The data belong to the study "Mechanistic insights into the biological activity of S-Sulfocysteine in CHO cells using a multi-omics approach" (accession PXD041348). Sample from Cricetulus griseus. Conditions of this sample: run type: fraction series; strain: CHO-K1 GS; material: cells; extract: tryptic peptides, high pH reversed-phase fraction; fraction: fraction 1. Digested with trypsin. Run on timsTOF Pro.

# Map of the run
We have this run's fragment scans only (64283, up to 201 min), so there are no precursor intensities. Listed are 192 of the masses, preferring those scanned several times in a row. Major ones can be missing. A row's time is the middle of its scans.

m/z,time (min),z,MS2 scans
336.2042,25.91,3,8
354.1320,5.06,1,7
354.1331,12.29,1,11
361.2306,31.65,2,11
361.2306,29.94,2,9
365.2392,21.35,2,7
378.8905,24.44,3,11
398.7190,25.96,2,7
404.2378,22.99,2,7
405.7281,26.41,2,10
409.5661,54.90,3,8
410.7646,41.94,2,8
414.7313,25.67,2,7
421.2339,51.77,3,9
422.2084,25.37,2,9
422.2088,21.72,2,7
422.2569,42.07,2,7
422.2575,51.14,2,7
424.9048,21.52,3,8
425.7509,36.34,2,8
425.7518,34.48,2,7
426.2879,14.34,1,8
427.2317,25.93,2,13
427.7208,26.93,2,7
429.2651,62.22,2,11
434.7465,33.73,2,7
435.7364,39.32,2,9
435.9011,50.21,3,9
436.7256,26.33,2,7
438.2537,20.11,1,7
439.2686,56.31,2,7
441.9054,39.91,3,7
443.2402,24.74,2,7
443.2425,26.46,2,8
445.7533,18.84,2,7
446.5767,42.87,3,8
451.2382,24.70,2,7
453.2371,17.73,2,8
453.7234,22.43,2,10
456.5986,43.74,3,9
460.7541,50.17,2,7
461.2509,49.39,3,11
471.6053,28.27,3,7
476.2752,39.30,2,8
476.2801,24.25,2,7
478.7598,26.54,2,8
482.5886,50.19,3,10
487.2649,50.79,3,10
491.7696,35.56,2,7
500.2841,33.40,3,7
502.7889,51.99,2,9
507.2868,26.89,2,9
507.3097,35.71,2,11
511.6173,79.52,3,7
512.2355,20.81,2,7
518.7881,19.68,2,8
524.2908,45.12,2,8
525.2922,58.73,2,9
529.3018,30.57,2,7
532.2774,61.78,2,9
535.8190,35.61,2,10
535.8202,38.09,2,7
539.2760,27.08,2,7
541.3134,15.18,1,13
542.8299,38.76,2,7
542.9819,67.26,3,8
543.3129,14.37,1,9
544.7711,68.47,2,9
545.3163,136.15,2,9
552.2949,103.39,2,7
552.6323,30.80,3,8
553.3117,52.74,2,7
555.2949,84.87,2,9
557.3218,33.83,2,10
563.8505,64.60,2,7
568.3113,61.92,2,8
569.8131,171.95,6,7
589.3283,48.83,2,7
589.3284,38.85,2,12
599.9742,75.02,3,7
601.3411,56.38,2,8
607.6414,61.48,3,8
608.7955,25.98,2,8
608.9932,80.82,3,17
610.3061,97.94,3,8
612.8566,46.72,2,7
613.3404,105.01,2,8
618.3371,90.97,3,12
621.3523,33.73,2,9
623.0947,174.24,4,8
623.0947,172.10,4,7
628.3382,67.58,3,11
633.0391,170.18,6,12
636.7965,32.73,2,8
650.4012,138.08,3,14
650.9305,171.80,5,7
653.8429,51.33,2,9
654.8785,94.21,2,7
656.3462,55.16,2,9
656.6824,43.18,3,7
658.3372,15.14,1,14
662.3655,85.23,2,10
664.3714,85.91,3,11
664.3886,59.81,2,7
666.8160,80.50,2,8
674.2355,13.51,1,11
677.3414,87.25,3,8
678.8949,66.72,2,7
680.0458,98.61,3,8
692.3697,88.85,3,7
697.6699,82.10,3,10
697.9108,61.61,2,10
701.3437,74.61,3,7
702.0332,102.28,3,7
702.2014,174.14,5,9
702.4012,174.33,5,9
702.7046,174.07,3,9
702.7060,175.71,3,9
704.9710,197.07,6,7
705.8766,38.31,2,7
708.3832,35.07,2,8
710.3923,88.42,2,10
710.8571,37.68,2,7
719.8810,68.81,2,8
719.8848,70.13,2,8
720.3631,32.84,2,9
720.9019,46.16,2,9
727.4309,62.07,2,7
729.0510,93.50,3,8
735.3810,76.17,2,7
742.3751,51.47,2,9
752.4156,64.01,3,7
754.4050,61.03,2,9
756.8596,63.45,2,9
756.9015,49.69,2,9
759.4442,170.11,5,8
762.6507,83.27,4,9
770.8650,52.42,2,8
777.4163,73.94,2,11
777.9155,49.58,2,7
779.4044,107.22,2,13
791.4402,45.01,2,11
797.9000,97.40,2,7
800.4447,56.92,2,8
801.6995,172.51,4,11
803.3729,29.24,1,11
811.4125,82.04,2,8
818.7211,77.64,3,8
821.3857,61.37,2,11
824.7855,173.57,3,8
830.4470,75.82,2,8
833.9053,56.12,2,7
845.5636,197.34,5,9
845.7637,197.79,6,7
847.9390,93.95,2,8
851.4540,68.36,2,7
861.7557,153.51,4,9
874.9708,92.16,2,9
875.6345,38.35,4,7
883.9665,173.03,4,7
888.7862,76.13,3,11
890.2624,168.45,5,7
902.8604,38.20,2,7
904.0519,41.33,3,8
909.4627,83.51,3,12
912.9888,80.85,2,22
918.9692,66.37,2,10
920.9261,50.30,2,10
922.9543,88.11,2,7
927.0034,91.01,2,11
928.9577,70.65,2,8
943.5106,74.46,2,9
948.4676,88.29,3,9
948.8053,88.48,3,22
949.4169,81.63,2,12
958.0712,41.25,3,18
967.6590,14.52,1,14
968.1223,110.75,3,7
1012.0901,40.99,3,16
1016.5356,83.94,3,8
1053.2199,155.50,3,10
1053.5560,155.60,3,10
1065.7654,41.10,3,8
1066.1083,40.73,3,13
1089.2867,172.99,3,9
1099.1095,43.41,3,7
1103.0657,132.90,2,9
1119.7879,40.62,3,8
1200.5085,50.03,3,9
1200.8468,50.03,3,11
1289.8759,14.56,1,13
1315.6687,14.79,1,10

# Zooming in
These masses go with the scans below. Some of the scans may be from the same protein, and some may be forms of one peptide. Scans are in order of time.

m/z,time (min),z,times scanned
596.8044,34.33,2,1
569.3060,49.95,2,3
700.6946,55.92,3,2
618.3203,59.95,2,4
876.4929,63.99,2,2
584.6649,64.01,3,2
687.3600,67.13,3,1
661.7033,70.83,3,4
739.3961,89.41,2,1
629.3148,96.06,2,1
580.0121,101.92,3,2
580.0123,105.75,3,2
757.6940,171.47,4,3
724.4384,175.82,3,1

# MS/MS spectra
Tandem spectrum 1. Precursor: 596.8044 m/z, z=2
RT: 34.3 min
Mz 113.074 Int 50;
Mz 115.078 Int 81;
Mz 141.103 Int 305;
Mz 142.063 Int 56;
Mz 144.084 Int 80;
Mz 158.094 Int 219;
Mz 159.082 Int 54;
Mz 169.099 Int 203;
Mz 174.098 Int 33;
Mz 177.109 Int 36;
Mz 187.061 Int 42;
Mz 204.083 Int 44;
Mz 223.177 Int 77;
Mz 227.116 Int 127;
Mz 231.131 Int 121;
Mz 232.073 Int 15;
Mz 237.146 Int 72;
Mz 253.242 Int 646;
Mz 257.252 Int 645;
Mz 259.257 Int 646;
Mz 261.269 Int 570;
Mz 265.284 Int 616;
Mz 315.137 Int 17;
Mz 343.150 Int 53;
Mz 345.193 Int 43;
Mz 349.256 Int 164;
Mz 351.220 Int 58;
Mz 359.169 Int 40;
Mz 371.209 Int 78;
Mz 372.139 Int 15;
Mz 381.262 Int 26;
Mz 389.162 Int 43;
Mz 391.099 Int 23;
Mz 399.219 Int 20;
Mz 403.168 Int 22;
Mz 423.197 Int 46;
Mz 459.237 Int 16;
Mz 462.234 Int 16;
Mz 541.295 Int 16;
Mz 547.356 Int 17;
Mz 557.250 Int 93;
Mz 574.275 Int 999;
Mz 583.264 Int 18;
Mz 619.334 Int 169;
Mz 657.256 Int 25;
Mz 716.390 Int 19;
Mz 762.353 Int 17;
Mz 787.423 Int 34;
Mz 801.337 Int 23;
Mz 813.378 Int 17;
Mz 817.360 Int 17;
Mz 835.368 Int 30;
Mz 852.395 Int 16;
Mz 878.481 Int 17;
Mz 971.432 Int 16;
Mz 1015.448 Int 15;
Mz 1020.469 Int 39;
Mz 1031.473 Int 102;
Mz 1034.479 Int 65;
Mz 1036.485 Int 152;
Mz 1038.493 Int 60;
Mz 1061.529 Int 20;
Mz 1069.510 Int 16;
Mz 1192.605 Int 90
Labelled peaks:
574.275: y5
817.360: y8 +GAD
619.334: b4
716.390: b5 +P
787.423: b6 +A
158.094: y1-NH3
389.162: y3-NH3
557.250: y5-NH3
1192.605: prec
What it could be:
  (tmtpro)-AGADPAC(cam)AR, probability 0.95
Protein: Polyisoprenoid diphosphate/phosphate phosphohydrolase PLPP6 (Plpp6, A0A3L7HYQ7)

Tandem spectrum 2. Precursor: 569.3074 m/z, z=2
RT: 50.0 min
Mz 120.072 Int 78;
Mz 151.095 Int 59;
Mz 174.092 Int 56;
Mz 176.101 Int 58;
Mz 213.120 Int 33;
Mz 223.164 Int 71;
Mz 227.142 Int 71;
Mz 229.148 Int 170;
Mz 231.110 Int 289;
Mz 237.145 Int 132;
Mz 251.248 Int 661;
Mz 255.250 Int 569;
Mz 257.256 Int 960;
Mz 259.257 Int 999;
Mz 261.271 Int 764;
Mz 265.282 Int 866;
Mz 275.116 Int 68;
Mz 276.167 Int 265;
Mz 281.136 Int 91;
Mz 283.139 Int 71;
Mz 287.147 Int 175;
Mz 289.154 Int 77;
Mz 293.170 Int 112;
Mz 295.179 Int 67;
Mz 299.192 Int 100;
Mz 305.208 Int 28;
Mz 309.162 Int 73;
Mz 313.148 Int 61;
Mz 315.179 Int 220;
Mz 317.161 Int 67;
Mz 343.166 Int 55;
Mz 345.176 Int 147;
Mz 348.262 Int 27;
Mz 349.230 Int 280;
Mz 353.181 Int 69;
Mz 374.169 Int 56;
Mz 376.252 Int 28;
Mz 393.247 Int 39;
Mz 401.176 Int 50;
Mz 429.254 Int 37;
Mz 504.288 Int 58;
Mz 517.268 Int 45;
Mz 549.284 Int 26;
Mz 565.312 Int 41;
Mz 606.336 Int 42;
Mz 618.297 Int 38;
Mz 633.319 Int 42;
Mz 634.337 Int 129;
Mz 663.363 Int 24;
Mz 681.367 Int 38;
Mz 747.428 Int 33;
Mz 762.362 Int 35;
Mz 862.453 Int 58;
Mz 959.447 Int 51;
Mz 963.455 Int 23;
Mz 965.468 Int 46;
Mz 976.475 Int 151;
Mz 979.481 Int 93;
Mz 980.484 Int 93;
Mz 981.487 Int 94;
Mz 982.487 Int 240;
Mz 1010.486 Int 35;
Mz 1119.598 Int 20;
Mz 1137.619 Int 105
Labelled peaks:
276.167: y2 +TR
633.319: y5 +ELD
317.161: y5++
762.362: y6 +E
376.252: b1 +(tmtpro)-A
634.337: b3 +EE
747.428: b4 +L
862.453: b5 +D
374.169: y3-NH3
348.262: a1
606.336: a3
What it could be:
  (tmtpro)-AEELDTR, probability 0.55
  (tmtpro)-AEEIESR, probability 0.05
Different peptides fit this precursor.
Protein: E3 ubiquitin-protein ligase (Nedd4, A0A9J7FSB8), if the peptide is right

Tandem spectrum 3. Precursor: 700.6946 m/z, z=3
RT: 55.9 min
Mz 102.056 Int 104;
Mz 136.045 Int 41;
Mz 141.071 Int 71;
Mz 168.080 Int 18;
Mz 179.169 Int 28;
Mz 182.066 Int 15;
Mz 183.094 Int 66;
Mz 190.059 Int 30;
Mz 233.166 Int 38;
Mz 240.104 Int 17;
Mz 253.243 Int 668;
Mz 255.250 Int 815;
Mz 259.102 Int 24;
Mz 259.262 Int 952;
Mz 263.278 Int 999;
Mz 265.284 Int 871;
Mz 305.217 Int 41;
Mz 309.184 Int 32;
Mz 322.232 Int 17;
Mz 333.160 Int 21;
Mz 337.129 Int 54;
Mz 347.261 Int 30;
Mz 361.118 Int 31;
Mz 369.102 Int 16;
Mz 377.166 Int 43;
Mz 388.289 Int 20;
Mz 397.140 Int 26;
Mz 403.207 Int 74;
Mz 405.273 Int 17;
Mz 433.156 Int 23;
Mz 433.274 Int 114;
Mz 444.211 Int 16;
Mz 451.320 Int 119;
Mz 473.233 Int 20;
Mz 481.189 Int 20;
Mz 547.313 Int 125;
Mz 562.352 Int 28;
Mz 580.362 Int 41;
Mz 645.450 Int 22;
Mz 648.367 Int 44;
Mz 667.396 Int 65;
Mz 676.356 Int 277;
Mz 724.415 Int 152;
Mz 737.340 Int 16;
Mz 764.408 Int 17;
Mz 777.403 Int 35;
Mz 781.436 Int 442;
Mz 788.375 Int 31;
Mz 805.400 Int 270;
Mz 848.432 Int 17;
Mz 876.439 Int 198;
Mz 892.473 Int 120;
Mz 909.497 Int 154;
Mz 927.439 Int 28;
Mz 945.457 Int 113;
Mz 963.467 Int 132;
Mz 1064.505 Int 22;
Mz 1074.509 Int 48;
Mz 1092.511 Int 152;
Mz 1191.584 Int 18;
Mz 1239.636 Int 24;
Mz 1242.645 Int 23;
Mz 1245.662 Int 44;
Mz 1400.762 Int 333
Labelled peaks:
451.320: y1 +K(tmtpro)
580.362: y2 +E
667.396: y3 +S
724.415: y4 +G
781.436: y5 +G
909.497: y6 +Q
433.274: b1 +(tmtpro)-Q
547.313: b2 +N
676.356: b3 +E
805.400: b4 +E
876.439: b5 +A
963.467: b6 +S
1092.511: b7 +E
1191.584: b8 +V
562.352: y2-H2O
764.408: y5-NH3
892.473: y6-NH3
788.375: b4-NH3
945.457: b6-H2O
1074.509: b7-H2O
405.273: a1
648.367: a3
777.403: a4
444.211: SEVQ internal
102.056: E immonium
What it could be:
  (tmtpro)-QNEEASEVQGGSEK(tmtpro), probability 0.99
Protein: Golgi membrane protein 1 (LOC100772389, A0A8C2MS86)

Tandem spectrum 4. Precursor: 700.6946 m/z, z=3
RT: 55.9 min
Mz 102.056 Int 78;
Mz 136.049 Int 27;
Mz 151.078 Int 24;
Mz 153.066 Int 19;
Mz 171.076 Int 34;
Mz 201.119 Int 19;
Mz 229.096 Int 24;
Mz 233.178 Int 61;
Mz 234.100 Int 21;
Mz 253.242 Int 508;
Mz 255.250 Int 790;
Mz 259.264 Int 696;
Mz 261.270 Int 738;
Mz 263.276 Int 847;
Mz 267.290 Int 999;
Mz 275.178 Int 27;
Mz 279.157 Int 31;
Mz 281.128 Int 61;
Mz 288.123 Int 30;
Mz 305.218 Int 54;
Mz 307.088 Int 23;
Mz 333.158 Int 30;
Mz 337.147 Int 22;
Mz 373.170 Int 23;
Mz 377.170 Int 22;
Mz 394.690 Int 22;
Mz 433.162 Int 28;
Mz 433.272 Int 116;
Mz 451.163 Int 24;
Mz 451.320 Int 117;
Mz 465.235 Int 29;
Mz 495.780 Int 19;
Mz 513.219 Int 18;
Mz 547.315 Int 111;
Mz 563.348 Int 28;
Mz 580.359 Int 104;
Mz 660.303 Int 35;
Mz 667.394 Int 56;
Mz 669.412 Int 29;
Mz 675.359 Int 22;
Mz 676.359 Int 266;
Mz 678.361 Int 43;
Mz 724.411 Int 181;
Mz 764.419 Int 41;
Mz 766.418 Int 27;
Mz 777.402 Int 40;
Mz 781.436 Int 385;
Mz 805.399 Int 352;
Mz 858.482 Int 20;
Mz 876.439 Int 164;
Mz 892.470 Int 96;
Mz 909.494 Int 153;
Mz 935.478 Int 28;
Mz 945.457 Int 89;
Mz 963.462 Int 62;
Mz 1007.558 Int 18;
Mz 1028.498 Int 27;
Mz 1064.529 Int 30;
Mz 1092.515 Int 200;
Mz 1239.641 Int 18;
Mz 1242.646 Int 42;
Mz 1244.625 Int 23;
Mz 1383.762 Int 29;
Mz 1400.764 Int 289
Same precursor as scan 3 and at about the same time. Shared peaks include that scan's b6, b7, y1, y2, y3, y4, y5 and y6.
Labelled peaks:
451.320: y1 +K(tmtpro)
580.359: y2 +E
667.394: y3 +S
724.411: y4 +G
781.436: y5 +G
909.494: y6 +Q
433.272: b1 +(tmtpro)-Q
547.315: b2 +N
676.359: b3 +E
805.399: b4 +E
876.439: b5 +A
963.462: b6 +S
1092.515: b7 +E
764.419: y5-NH3
892.470: y6-NH3
495.780: y7-H2O++
945.457: b6-H2O
777.402: a4
935.478: a6
102.056: E immonium
What it could be:
  (tmtpro)-QNEEASEVQGGSEK(tmtpro), probability 0.99
Protein: Golgi membrane protein 1 (LOC100772389, A0A8C2MS86)

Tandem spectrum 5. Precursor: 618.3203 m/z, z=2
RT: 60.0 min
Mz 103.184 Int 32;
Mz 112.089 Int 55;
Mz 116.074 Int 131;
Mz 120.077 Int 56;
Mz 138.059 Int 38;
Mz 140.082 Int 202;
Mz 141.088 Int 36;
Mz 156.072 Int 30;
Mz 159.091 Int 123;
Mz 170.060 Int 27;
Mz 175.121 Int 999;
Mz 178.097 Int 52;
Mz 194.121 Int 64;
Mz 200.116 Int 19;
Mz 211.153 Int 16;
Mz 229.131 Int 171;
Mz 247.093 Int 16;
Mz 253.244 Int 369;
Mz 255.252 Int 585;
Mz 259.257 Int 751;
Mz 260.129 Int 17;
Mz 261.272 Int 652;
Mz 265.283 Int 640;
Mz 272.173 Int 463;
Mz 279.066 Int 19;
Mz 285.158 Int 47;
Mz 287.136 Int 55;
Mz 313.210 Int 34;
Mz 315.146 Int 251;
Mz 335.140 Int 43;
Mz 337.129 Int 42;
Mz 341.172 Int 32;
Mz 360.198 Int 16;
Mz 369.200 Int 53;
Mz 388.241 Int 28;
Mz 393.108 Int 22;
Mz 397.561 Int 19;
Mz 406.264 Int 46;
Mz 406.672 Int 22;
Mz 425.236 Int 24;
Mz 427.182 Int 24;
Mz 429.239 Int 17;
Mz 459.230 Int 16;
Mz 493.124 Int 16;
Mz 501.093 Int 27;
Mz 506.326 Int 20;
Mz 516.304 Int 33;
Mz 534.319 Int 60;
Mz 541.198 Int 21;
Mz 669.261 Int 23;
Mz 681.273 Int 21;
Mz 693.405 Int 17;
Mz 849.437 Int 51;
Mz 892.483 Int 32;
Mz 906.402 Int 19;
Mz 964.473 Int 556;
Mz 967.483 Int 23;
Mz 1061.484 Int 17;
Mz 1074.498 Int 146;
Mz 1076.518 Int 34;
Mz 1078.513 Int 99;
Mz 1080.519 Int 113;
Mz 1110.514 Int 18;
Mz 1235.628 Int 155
Labelled peaks:
175.121: y1 +R
272.173: y2 +P
406.264: b1 +(tmtpro)-T
534.319: b2 +Q
849.437: b4 +WE
964.473: b5 +D
516.304: b2-H2O
506.326: a2
112.089: R-NH3 immonium
159.091: W immonium
What it could be:
  (tmtpro)-TQWEDPR, probability 0.90
Protein: E3 ubiquitin-protein ligase (Nedd4, A0A9J7FSB8)

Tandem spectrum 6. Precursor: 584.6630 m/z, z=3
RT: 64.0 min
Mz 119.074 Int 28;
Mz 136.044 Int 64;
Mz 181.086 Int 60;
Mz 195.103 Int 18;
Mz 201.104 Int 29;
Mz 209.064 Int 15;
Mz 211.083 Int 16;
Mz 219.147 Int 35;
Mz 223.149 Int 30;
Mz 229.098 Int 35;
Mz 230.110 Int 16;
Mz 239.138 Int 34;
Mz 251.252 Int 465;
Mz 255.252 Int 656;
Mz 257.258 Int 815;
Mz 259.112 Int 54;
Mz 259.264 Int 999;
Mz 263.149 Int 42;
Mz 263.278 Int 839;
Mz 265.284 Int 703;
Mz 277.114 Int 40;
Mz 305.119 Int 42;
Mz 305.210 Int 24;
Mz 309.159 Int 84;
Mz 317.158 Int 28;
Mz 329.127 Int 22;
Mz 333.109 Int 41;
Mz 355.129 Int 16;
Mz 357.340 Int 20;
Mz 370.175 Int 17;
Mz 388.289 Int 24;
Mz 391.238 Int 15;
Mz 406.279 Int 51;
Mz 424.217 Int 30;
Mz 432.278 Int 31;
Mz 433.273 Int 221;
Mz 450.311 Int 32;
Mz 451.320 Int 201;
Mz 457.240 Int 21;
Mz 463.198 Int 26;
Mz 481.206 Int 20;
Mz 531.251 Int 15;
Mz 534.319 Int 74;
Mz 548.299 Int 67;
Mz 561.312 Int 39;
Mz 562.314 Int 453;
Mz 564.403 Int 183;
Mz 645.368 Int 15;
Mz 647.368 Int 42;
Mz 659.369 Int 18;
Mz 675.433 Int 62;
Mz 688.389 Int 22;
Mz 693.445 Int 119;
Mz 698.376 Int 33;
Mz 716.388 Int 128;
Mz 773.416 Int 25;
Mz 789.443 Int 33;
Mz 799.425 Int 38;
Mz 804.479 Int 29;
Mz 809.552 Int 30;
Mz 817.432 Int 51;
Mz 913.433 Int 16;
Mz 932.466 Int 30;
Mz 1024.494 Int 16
Labelled peaks:
451.320: y1 +K(tmtpro)
564.403: y2 +I
693.445: y3 +E
433.273: b1 +(tmtpro)-Q
562.314: b2 +E
659.369: b3 +P
716.388: b4 +G
817.432: b5 +T
675.433: y3-H2O
804.479: y4-NH3
698.376: b4-H2O
799.425: b5-H2O
534.319: a2
688.389: a4
789.443: a5
What it could be:
  (tmtpro)-QEPGTNQEIK(tmtpro), probability 0.99
Protein: Glutathione peroxidase (Gpx4, A0A9J7CH71)

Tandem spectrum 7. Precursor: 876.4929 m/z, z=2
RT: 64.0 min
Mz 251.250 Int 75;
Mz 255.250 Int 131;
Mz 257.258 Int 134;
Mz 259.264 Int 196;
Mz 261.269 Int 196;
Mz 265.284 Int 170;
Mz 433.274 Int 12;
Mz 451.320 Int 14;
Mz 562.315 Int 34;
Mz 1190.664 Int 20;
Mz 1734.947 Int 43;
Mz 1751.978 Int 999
Same neutral mass as scan 6, in a different charge state and at about the same time. The peaks in common include that scan's b1, b2 and y1.
Labelled peaks:
451.320: y1 +K(tmtpro)
1190.664: y8
433.274: b1 +(tmtpro)-Q
562.315: b2 +E
1751.978: prec
What it could be:
  (tmtpro)-QEPGTNQEIK(tmtpro), probability 0.90
Protein: Glutathione peroxidase (Gpx4, A0A9J7CH71)

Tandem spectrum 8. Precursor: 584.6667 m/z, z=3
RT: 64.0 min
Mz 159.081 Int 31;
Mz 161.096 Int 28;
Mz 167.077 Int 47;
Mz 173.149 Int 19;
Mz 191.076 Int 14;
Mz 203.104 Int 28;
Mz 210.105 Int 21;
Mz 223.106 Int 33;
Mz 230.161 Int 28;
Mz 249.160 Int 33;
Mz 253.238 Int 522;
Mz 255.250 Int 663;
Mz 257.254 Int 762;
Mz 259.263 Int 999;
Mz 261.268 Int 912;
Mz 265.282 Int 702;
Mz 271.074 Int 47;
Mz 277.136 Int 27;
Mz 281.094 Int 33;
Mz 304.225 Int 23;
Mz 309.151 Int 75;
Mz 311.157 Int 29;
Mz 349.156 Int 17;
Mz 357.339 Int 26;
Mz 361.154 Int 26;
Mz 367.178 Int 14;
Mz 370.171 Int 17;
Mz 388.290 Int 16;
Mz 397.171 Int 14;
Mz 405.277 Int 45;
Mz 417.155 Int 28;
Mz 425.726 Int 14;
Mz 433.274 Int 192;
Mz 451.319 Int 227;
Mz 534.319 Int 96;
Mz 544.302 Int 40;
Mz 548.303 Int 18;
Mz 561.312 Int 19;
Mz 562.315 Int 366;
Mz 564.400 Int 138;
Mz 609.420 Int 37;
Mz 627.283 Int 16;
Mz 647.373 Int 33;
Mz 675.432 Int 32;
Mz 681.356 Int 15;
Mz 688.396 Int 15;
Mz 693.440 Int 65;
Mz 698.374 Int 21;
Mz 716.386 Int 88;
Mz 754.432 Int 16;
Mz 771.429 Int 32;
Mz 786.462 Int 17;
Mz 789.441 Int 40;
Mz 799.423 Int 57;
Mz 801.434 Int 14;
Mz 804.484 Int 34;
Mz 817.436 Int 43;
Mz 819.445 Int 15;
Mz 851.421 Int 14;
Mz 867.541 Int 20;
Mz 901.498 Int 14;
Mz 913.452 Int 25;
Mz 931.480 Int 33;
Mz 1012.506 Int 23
Same neutral mass as scan 7, in a different charge state and at about the same time. Recurring here: that scan's b1, b2 and y1.
Labelled peaks:
451.319: y1 +K(tmtpro)
564.400: y2 +I
693.440: y3 +E
433.274: b1 +(tmtpro)-Q
562.315: b2 +E
716.386: b4 +PG
817.436: b5 +T
931.480: b6 +N
675.432: y3-H2O
804.484: y4-NH3
544.302: b2-H2O
698.374: b4-H2O
799.423: b5-H2O
405.277: a1
534.319: a2
688.396: a4
789.441: a5
370.171: PGTN internal
What it could be:
  (tmtpro)-QEPGTNQEIK(tmtpro), probability 0.99
Protein: Glutathione peroxidase (Gpx4, A0A9J7CH71)

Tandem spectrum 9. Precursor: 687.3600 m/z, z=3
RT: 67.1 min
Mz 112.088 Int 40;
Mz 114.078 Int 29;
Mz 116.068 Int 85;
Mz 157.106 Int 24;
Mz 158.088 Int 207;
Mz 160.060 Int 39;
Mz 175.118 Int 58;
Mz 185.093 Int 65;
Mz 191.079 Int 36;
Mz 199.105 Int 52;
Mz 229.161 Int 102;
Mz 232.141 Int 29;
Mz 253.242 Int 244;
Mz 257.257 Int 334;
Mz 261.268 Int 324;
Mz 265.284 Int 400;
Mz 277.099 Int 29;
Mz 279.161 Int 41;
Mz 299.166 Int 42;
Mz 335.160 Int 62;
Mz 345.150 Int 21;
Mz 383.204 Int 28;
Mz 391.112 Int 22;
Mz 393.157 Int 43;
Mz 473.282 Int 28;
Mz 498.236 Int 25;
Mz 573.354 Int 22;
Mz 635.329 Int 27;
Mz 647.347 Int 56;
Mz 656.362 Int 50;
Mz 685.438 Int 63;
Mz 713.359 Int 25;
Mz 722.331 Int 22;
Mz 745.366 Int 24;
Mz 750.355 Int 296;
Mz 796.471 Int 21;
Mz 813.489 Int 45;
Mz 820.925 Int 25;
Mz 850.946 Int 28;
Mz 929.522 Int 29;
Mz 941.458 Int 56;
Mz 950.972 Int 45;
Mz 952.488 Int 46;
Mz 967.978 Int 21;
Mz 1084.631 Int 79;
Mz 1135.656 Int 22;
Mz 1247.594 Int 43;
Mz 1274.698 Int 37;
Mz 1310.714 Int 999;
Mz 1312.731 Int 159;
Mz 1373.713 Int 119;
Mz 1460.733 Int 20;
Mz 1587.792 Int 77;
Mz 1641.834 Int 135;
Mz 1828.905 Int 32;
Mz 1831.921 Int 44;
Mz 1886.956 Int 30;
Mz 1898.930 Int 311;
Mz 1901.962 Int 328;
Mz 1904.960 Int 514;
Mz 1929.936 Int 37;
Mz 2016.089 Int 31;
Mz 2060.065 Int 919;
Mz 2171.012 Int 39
Labelled peaks:
175.118: y1 +R
232.141: y2 +G
473.282: y4 +IQ
685.438: y6 +LV
813.489: y7 +Q
1084.631: y9 +RD
1310.714: y11 +PE
820.925: y14++ +SQD
635.329: b3 +(tmtpro)-DSQ
750.355: b4 +D
1247.594: b8
1587.792: b11 +QLV
850.946: b12++ +I
1828.905: b13 +Q
796.471: y7-NH3
647.347: y11-NH3++
2060.065: prec
383.204: PER internal
112.088: R-NH3 immonium
What it could be:
  (tmtpro)-DSQDPERDQLVIQGR, probability 0.99
Protein: Golgi membrane protein 1 (LOC100772389, A0A8C2MS86)

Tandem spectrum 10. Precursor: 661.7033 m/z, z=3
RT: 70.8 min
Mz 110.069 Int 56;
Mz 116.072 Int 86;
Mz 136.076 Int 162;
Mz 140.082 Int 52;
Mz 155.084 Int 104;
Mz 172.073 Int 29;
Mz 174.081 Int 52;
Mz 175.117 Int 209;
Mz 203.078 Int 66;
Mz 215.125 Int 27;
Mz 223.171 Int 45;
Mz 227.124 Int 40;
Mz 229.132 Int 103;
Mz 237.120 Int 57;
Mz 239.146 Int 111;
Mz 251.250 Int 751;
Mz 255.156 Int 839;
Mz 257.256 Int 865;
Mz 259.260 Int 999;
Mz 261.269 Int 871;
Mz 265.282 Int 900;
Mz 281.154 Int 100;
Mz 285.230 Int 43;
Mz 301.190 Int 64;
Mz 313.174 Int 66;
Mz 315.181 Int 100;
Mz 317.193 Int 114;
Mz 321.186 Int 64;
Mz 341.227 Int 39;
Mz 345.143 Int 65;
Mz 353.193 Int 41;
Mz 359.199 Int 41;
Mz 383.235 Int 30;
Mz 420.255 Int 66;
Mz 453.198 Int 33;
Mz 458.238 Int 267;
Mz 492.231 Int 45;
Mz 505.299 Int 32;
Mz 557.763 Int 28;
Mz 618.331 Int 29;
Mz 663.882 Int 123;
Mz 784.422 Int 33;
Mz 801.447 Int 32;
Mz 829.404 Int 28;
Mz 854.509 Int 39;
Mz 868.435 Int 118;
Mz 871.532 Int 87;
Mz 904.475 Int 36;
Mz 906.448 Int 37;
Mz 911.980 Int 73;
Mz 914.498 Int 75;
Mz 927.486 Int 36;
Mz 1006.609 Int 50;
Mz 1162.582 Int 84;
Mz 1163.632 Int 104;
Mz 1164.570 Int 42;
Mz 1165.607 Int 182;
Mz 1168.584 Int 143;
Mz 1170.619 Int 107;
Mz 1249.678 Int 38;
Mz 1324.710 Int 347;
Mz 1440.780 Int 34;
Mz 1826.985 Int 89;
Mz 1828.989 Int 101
Labelled peaks: -
What it could be: none found

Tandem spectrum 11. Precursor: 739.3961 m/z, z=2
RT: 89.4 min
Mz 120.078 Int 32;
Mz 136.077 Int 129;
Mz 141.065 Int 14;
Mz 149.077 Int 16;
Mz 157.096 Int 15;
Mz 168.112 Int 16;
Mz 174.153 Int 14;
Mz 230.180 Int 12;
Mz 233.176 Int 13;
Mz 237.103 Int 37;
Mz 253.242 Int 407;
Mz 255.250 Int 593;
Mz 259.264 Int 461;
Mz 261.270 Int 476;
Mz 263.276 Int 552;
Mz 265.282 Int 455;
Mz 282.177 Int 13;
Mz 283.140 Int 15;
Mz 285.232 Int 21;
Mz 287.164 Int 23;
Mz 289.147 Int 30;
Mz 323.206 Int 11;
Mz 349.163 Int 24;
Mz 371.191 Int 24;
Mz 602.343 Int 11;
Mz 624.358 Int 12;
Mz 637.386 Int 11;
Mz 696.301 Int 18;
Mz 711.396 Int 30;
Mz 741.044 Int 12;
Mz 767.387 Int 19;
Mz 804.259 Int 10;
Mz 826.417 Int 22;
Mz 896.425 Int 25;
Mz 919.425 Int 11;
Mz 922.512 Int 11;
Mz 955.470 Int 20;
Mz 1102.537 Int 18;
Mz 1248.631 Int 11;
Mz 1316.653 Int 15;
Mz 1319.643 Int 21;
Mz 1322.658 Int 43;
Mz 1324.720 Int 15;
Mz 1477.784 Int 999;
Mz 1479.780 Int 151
Labelled peaks:
711.396: y3 +EMK(tmtpro)
826.417: y4 +D
955.470: y5 +E
1102.537: y6 +F
767.387: b4
896.425: b5 +E
624.358: a3
1477.784: prec
120.078: F immonium
What it could be:
  (tmtpro)-AFEDEMK(tmtpro), probability 0.90
Protein: eIF5-mimic protein 1 (Bzw2, A0A3L7HHZ8)

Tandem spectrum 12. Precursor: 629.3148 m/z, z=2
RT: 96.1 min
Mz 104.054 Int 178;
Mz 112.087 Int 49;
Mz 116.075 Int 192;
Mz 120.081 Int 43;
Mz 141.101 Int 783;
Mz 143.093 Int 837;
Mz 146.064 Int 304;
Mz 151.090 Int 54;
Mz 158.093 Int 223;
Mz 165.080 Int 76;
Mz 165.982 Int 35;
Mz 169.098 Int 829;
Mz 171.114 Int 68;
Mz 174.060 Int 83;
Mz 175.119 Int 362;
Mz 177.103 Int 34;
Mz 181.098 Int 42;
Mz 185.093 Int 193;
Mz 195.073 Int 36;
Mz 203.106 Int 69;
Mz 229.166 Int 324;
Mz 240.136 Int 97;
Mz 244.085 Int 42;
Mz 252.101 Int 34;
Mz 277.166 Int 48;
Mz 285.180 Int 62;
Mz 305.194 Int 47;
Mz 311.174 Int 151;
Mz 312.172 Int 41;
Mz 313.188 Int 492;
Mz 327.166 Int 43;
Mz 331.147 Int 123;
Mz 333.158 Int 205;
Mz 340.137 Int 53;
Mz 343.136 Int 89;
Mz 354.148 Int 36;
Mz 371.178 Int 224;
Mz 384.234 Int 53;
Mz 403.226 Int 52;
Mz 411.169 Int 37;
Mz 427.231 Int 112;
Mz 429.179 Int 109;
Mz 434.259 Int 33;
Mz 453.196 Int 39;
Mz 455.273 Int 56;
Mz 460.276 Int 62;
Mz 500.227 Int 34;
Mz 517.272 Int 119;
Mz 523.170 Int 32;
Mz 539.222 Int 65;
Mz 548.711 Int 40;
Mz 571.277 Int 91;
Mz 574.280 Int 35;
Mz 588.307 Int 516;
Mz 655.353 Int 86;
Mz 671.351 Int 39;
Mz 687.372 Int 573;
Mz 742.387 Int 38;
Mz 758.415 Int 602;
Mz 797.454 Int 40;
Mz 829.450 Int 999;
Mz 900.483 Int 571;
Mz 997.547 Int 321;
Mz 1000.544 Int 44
Labelled peaks:
175.119: y1 +R
403.226: y3 +VE
517.272: y5 +GG
588.307: y6 +A
687.372: y7 +V
758.415: y8 +A
829.450: y9 +A
900.483: y10 +A
997.547: y11 +P
174.060: b1 +(ac)-M
429.179: b4 +SPA
500.227: b5 +A
158.093: y1-NH3
571.277: y6-NH3
340.137: b3-H2O
411.169: b4-H2O
146.064: a1
141.101: PA-CO internal
169.098: PA internal
171.114: AV internal
185.093: SP internal
240.136: PAA internal
313.188: AAAV internal
327.166: SPAA internal
104.054: M immonium
112.087: R-NH3 immonium
What it could be:
  (ac)-MSPAAAVAGGVER, probability 0.99
Protein: Nuclear pore membrane protein 121 (A0A8C2QMH1)

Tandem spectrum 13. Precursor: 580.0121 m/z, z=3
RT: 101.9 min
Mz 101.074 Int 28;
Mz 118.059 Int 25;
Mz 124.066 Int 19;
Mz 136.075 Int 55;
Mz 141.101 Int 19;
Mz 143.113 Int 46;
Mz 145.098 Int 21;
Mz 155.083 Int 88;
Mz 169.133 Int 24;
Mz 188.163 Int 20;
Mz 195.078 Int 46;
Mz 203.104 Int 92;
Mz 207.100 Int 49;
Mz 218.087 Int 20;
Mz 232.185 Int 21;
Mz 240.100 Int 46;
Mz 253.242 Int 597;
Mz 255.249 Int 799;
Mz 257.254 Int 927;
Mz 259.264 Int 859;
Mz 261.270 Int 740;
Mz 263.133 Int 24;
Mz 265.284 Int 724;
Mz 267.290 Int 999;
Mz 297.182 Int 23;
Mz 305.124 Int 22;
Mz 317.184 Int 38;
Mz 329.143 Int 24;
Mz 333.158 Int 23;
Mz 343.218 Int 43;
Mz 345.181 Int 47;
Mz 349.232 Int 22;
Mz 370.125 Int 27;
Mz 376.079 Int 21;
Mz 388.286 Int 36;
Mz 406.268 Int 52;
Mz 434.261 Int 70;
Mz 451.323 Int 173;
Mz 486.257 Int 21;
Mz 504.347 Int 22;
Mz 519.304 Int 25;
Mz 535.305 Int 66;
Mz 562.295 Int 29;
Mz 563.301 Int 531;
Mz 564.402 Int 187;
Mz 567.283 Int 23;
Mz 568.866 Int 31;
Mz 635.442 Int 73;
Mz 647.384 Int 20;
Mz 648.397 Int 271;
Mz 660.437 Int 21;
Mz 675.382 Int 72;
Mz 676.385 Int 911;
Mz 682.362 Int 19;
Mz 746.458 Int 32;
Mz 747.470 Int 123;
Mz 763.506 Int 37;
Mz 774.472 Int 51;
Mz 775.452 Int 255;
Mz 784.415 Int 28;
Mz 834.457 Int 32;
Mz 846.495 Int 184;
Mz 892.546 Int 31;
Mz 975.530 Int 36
Labelled peaks:
451.323: y1 +K(tmtpro)
564.402: y2 +I
635.442: y3 +A
763.506: y4 +Q
892.546: y5 +E
434.261: b1 +(tmtpro)-E
563.301: b2 +E
676.385: b3 +L
775.452: b4 +V
846.495: b5 +A
975.530: b6 +E
406.268: a1
535.305: a2
648.397: a3
What it could be:
  (tmtpro)-EELVAEQAIK(tmtpro), probability 0.50
  (tmtpro)-EELVAEQALK(tmtpro), probability 0.50
I/L variants: identical fragment masses.
Protein: eIF5-mimic protein 1 (Bzw2, A0A3L7HHZ8)

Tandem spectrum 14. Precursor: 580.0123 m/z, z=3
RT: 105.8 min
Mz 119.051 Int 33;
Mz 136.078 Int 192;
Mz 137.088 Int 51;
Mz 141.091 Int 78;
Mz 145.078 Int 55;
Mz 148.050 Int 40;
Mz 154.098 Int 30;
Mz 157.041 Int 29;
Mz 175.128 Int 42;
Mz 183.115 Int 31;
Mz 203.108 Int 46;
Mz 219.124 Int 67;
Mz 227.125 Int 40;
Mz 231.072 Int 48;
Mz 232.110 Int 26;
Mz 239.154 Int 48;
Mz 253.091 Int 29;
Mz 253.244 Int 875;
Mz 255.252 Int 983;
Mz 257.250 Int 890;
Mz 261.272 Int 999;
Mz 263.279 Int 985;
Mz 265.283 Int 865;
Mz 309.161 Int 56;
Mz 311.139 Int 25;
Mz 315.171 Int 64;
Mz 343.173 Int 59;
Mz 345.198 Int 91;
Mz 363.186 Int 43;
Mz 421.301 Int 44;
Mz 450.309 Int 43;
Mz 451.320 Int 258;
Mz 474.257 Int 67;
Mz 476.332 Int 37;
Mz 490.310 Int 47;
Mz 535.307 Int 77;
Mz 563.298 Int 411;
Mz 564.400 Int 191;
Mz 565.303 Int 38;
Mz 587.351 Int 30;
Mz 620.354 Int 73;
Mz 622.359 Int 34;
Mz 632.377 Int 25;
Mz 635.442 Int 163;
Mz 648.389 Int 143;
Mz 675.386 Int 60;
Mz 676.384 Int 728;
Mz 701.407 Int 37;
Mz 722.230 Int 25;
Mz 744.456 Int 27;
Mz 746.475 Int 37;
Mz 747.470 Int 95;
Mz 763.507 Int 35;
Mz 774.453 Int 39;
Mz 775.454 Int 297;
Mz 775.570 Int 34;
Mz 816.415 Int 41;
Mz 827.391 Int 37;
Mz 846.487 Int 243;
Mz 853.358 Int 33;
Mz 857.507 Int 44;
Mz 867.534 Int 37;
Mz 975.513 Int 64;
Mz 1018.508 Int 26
Labelled peaks:
451.320: y1 +K(tmtpro)
564.400: y2 +I
635.442: y3 +A
763.507: y4 +Q
563.298: b2 +(tmtpro)-EE
676.384: b3 +L
775.454: b4 +V
846.487: b5 +A
746.475: y4-NH3
535.307: a2
648.389: a3
What it could be:
  (tmtpro)-EELVAEQAIK(tmtpro), probability 0.50
  (tmtpro)-EELVAEQALK(tmtpro), probability 0.50
I/L variants: identical fragment masses.
Protein: eIF5-mimic protein 1 (Bzw2, A0A3L7HHZ8)

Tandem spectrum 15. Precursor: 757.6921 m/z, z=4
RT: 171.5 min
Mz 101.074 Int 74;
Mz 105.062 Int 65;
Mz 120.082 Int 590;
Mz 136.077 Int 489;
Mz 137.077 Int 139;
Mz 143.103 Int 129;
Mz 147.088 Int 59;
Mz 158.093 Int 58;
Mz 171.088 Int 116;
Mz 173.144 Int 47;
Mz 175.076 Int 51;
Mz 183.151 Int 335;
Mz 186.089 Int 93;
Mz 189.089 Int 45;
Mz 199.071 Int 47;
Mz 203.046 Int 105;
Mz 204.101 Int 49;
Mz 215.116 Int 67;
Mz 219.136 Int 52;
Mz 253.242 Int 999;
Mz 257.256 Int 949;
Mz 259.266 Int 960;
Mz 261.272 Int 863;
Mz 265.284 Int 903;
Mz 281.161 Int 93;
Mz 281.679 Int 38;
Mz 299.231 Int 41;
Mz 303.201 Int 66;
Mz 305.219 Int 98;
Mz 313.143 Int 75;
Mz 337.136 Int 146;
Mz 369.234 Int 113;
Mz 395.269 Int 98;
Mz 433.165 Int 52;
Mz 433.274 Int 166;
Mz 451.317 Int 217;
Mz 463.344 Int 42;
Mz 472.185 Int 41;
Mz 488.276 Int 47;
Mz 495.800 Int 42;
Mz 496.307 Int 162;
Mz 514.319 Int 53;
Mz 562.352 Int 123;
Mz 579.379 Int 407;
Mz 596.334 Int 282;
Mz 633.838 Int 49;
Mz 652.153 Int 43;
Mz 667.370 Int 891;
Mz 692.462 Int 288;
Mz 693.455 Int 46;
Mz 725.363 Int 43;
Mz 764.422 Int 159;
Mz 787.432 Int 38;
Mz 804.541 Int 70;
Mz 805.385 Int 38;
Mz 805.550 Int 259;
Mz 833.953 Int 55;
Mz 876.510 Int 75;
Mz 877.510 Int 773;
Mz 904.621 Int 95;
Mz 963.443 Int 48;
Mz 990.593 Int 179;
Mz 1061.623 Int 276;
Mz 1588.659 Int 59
Labelled peaks:
451.317: y1 +K(tmtpro)
579.379: y2 +Q
692.462: y3 +L
805.550: y4 +L
904.621: y5 +V
433.274: b1 +(tmtpro)-Q
596.334: b2 +Y
667.370: b3 +A
764.422: b4 +P
877.510: b5 +L
990.593: b6 +L
1061.623: b7 +A
562.352: y2-NH3
281.679: y2-NH3++
120.082: F immonium
136.077: Y immonium
What it could be:
  (tmtpro)-QYAPLLAVFSSQGQSELVLLQK(tmtpro), probability 0.99
Protein: eIF5-mimic protein 1 (Bzw2, A0A3L7HHZ8)

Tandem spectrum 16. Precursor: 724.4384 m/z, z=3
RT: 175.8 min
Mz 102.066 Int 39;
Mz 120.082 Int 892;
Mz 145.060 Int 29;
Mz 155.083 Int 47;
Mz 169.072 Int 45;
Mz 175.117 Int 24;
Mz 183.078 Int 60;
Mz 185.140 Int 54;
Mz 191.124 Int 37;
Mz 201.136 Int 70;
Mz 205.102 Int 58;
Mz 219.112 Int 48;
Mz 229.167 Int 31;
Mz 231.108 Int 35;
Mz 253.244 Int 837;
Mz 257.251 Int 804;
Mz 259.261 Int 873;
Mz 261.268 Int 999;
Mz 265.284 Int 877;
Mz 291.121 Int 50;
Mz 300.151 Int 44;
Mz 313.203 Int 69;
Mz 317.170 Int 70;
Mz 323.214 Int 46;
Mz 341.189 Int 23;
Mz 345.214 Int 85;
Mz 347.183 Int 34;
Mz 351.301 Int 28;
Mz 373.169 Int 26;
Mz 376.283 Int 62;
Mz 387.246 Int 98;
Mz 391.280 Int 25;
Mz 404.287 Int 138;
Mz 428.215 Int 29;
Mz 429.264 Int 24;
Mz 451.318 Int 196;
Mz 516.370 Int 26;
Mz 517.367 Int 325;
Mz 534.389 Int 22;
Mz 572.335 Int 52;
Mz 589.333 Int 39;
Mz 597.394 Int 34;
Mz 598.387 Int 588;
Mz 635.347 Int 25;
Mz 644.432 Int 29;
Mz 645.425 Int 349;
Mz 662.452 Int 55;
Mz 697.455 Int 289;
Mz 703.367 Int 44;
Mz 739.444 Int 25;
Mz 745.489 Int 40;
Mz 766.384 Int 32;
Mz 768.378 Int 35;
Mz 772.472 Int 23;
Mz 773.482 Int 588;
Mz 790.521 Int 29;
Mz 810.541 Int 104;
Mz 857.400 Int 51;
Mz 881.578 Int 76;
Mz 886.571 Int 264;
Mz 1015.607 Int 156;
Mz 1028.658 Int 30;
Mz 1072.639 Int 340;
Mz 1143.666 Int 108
Labelled peaks:
451.318: y1 +K(tmtpro)
598.387: y2 +F
697.455: y3 +V
810.541: y4 +L
881.578: y5 +A
1028.658: y6 +F
404.287: b1 +(tmtpro)-V
517.367: b2 +I
645.425: b3 +Q
773.482: b4 +Q
886.571: b5 +L
1015.607: b6 +E
1072.639: b7 +G
1143.666: b8 +A
376.283: a1
745.489: a4
219.112: AF internal
428.215: QLEG internal
120.082: F immonium
What it could be:
  (tmtpro)-VIQQLEGAFALVFK(tmtpro), probability 0.99
Protein: glutamine--fructose-6-phosphate transaminase (isomerizing) (LOC113839031, A0A9J7K3R0)

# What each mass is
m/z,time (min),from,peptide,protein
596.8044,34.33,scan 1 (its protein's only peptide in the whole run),(tmtpro)-AGADPAC(cam)AR,Plpp6 (rests on one peptide)
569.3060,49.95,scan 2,(tmtpro)-AEELDTR (uncertain),"Nedd4, if the peptide is right"
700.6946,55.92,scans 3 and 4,(tmtpro)-QNEEASEVQGGSEK(tmtpro),Golgi membrane protein 1 (A0A8C2MS86)
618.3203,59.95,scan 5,(tmtpro)-TQWEDPR,Nedd4
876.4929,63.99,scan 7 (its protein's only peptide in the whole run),(tmtpro)-QEPGTNQEIK(tmtpro),Gpx4 (rests on one peptide)
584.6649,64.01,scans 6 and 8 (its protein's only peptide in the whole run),(tmtpro)-QEPGTNQEIK(tmtpro),Gpx4 (rests on one peptide)
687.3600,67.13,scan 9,(tmtpro)-DSQDPERDQLVIQGR,Golgi membrane protein 1 (A0A8C2MS86)
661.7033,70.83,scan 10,unassigned,-
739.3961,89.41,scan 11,(tmtpro)-AFEDEMK(tmtpro),Bzw2
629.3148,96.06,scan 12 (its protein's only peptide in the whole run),(ac)-MSPAAAVAGGVER,Nuclear pore membrane protein 121 (A0A8C2QMH1) (rests on one peptide)
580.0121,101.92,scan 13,(tmtpro)-EELVAEQAIK(tmtpro) (I or L uncertain),Bzw2
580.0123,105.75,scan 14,(tmtpro)-EELVAEQAIK(tmtpro) (I or L uncertain),Bzw2
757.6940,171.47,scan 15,(tmtpro)-QYAPLLAVFSSQGQSELVLLQK(tmtpro),Bzw2
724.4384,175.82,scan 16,(tmtpro)-VIQQLEGAFALVFK(tmtpro),glutamine--fructose-6-phosphate transaminase (isomerizing) (A0A9J7K3R0)

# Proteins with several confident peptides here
- Scans 3, 4 and 9: 2 peptides of Golgi membrane protein 1 (LOC100772389, A0A8C2MS86). These scans cover residues 244-257 and 299-313 of its 393 residues.
- Scans 11, 13, 14 and 15: 3 peptides of eIF5-mimic protein 1 (Bzw2, A0A3L7HHZ8). These scans cover residues 128-134, 311-320 and 324-345 of its 419 residues.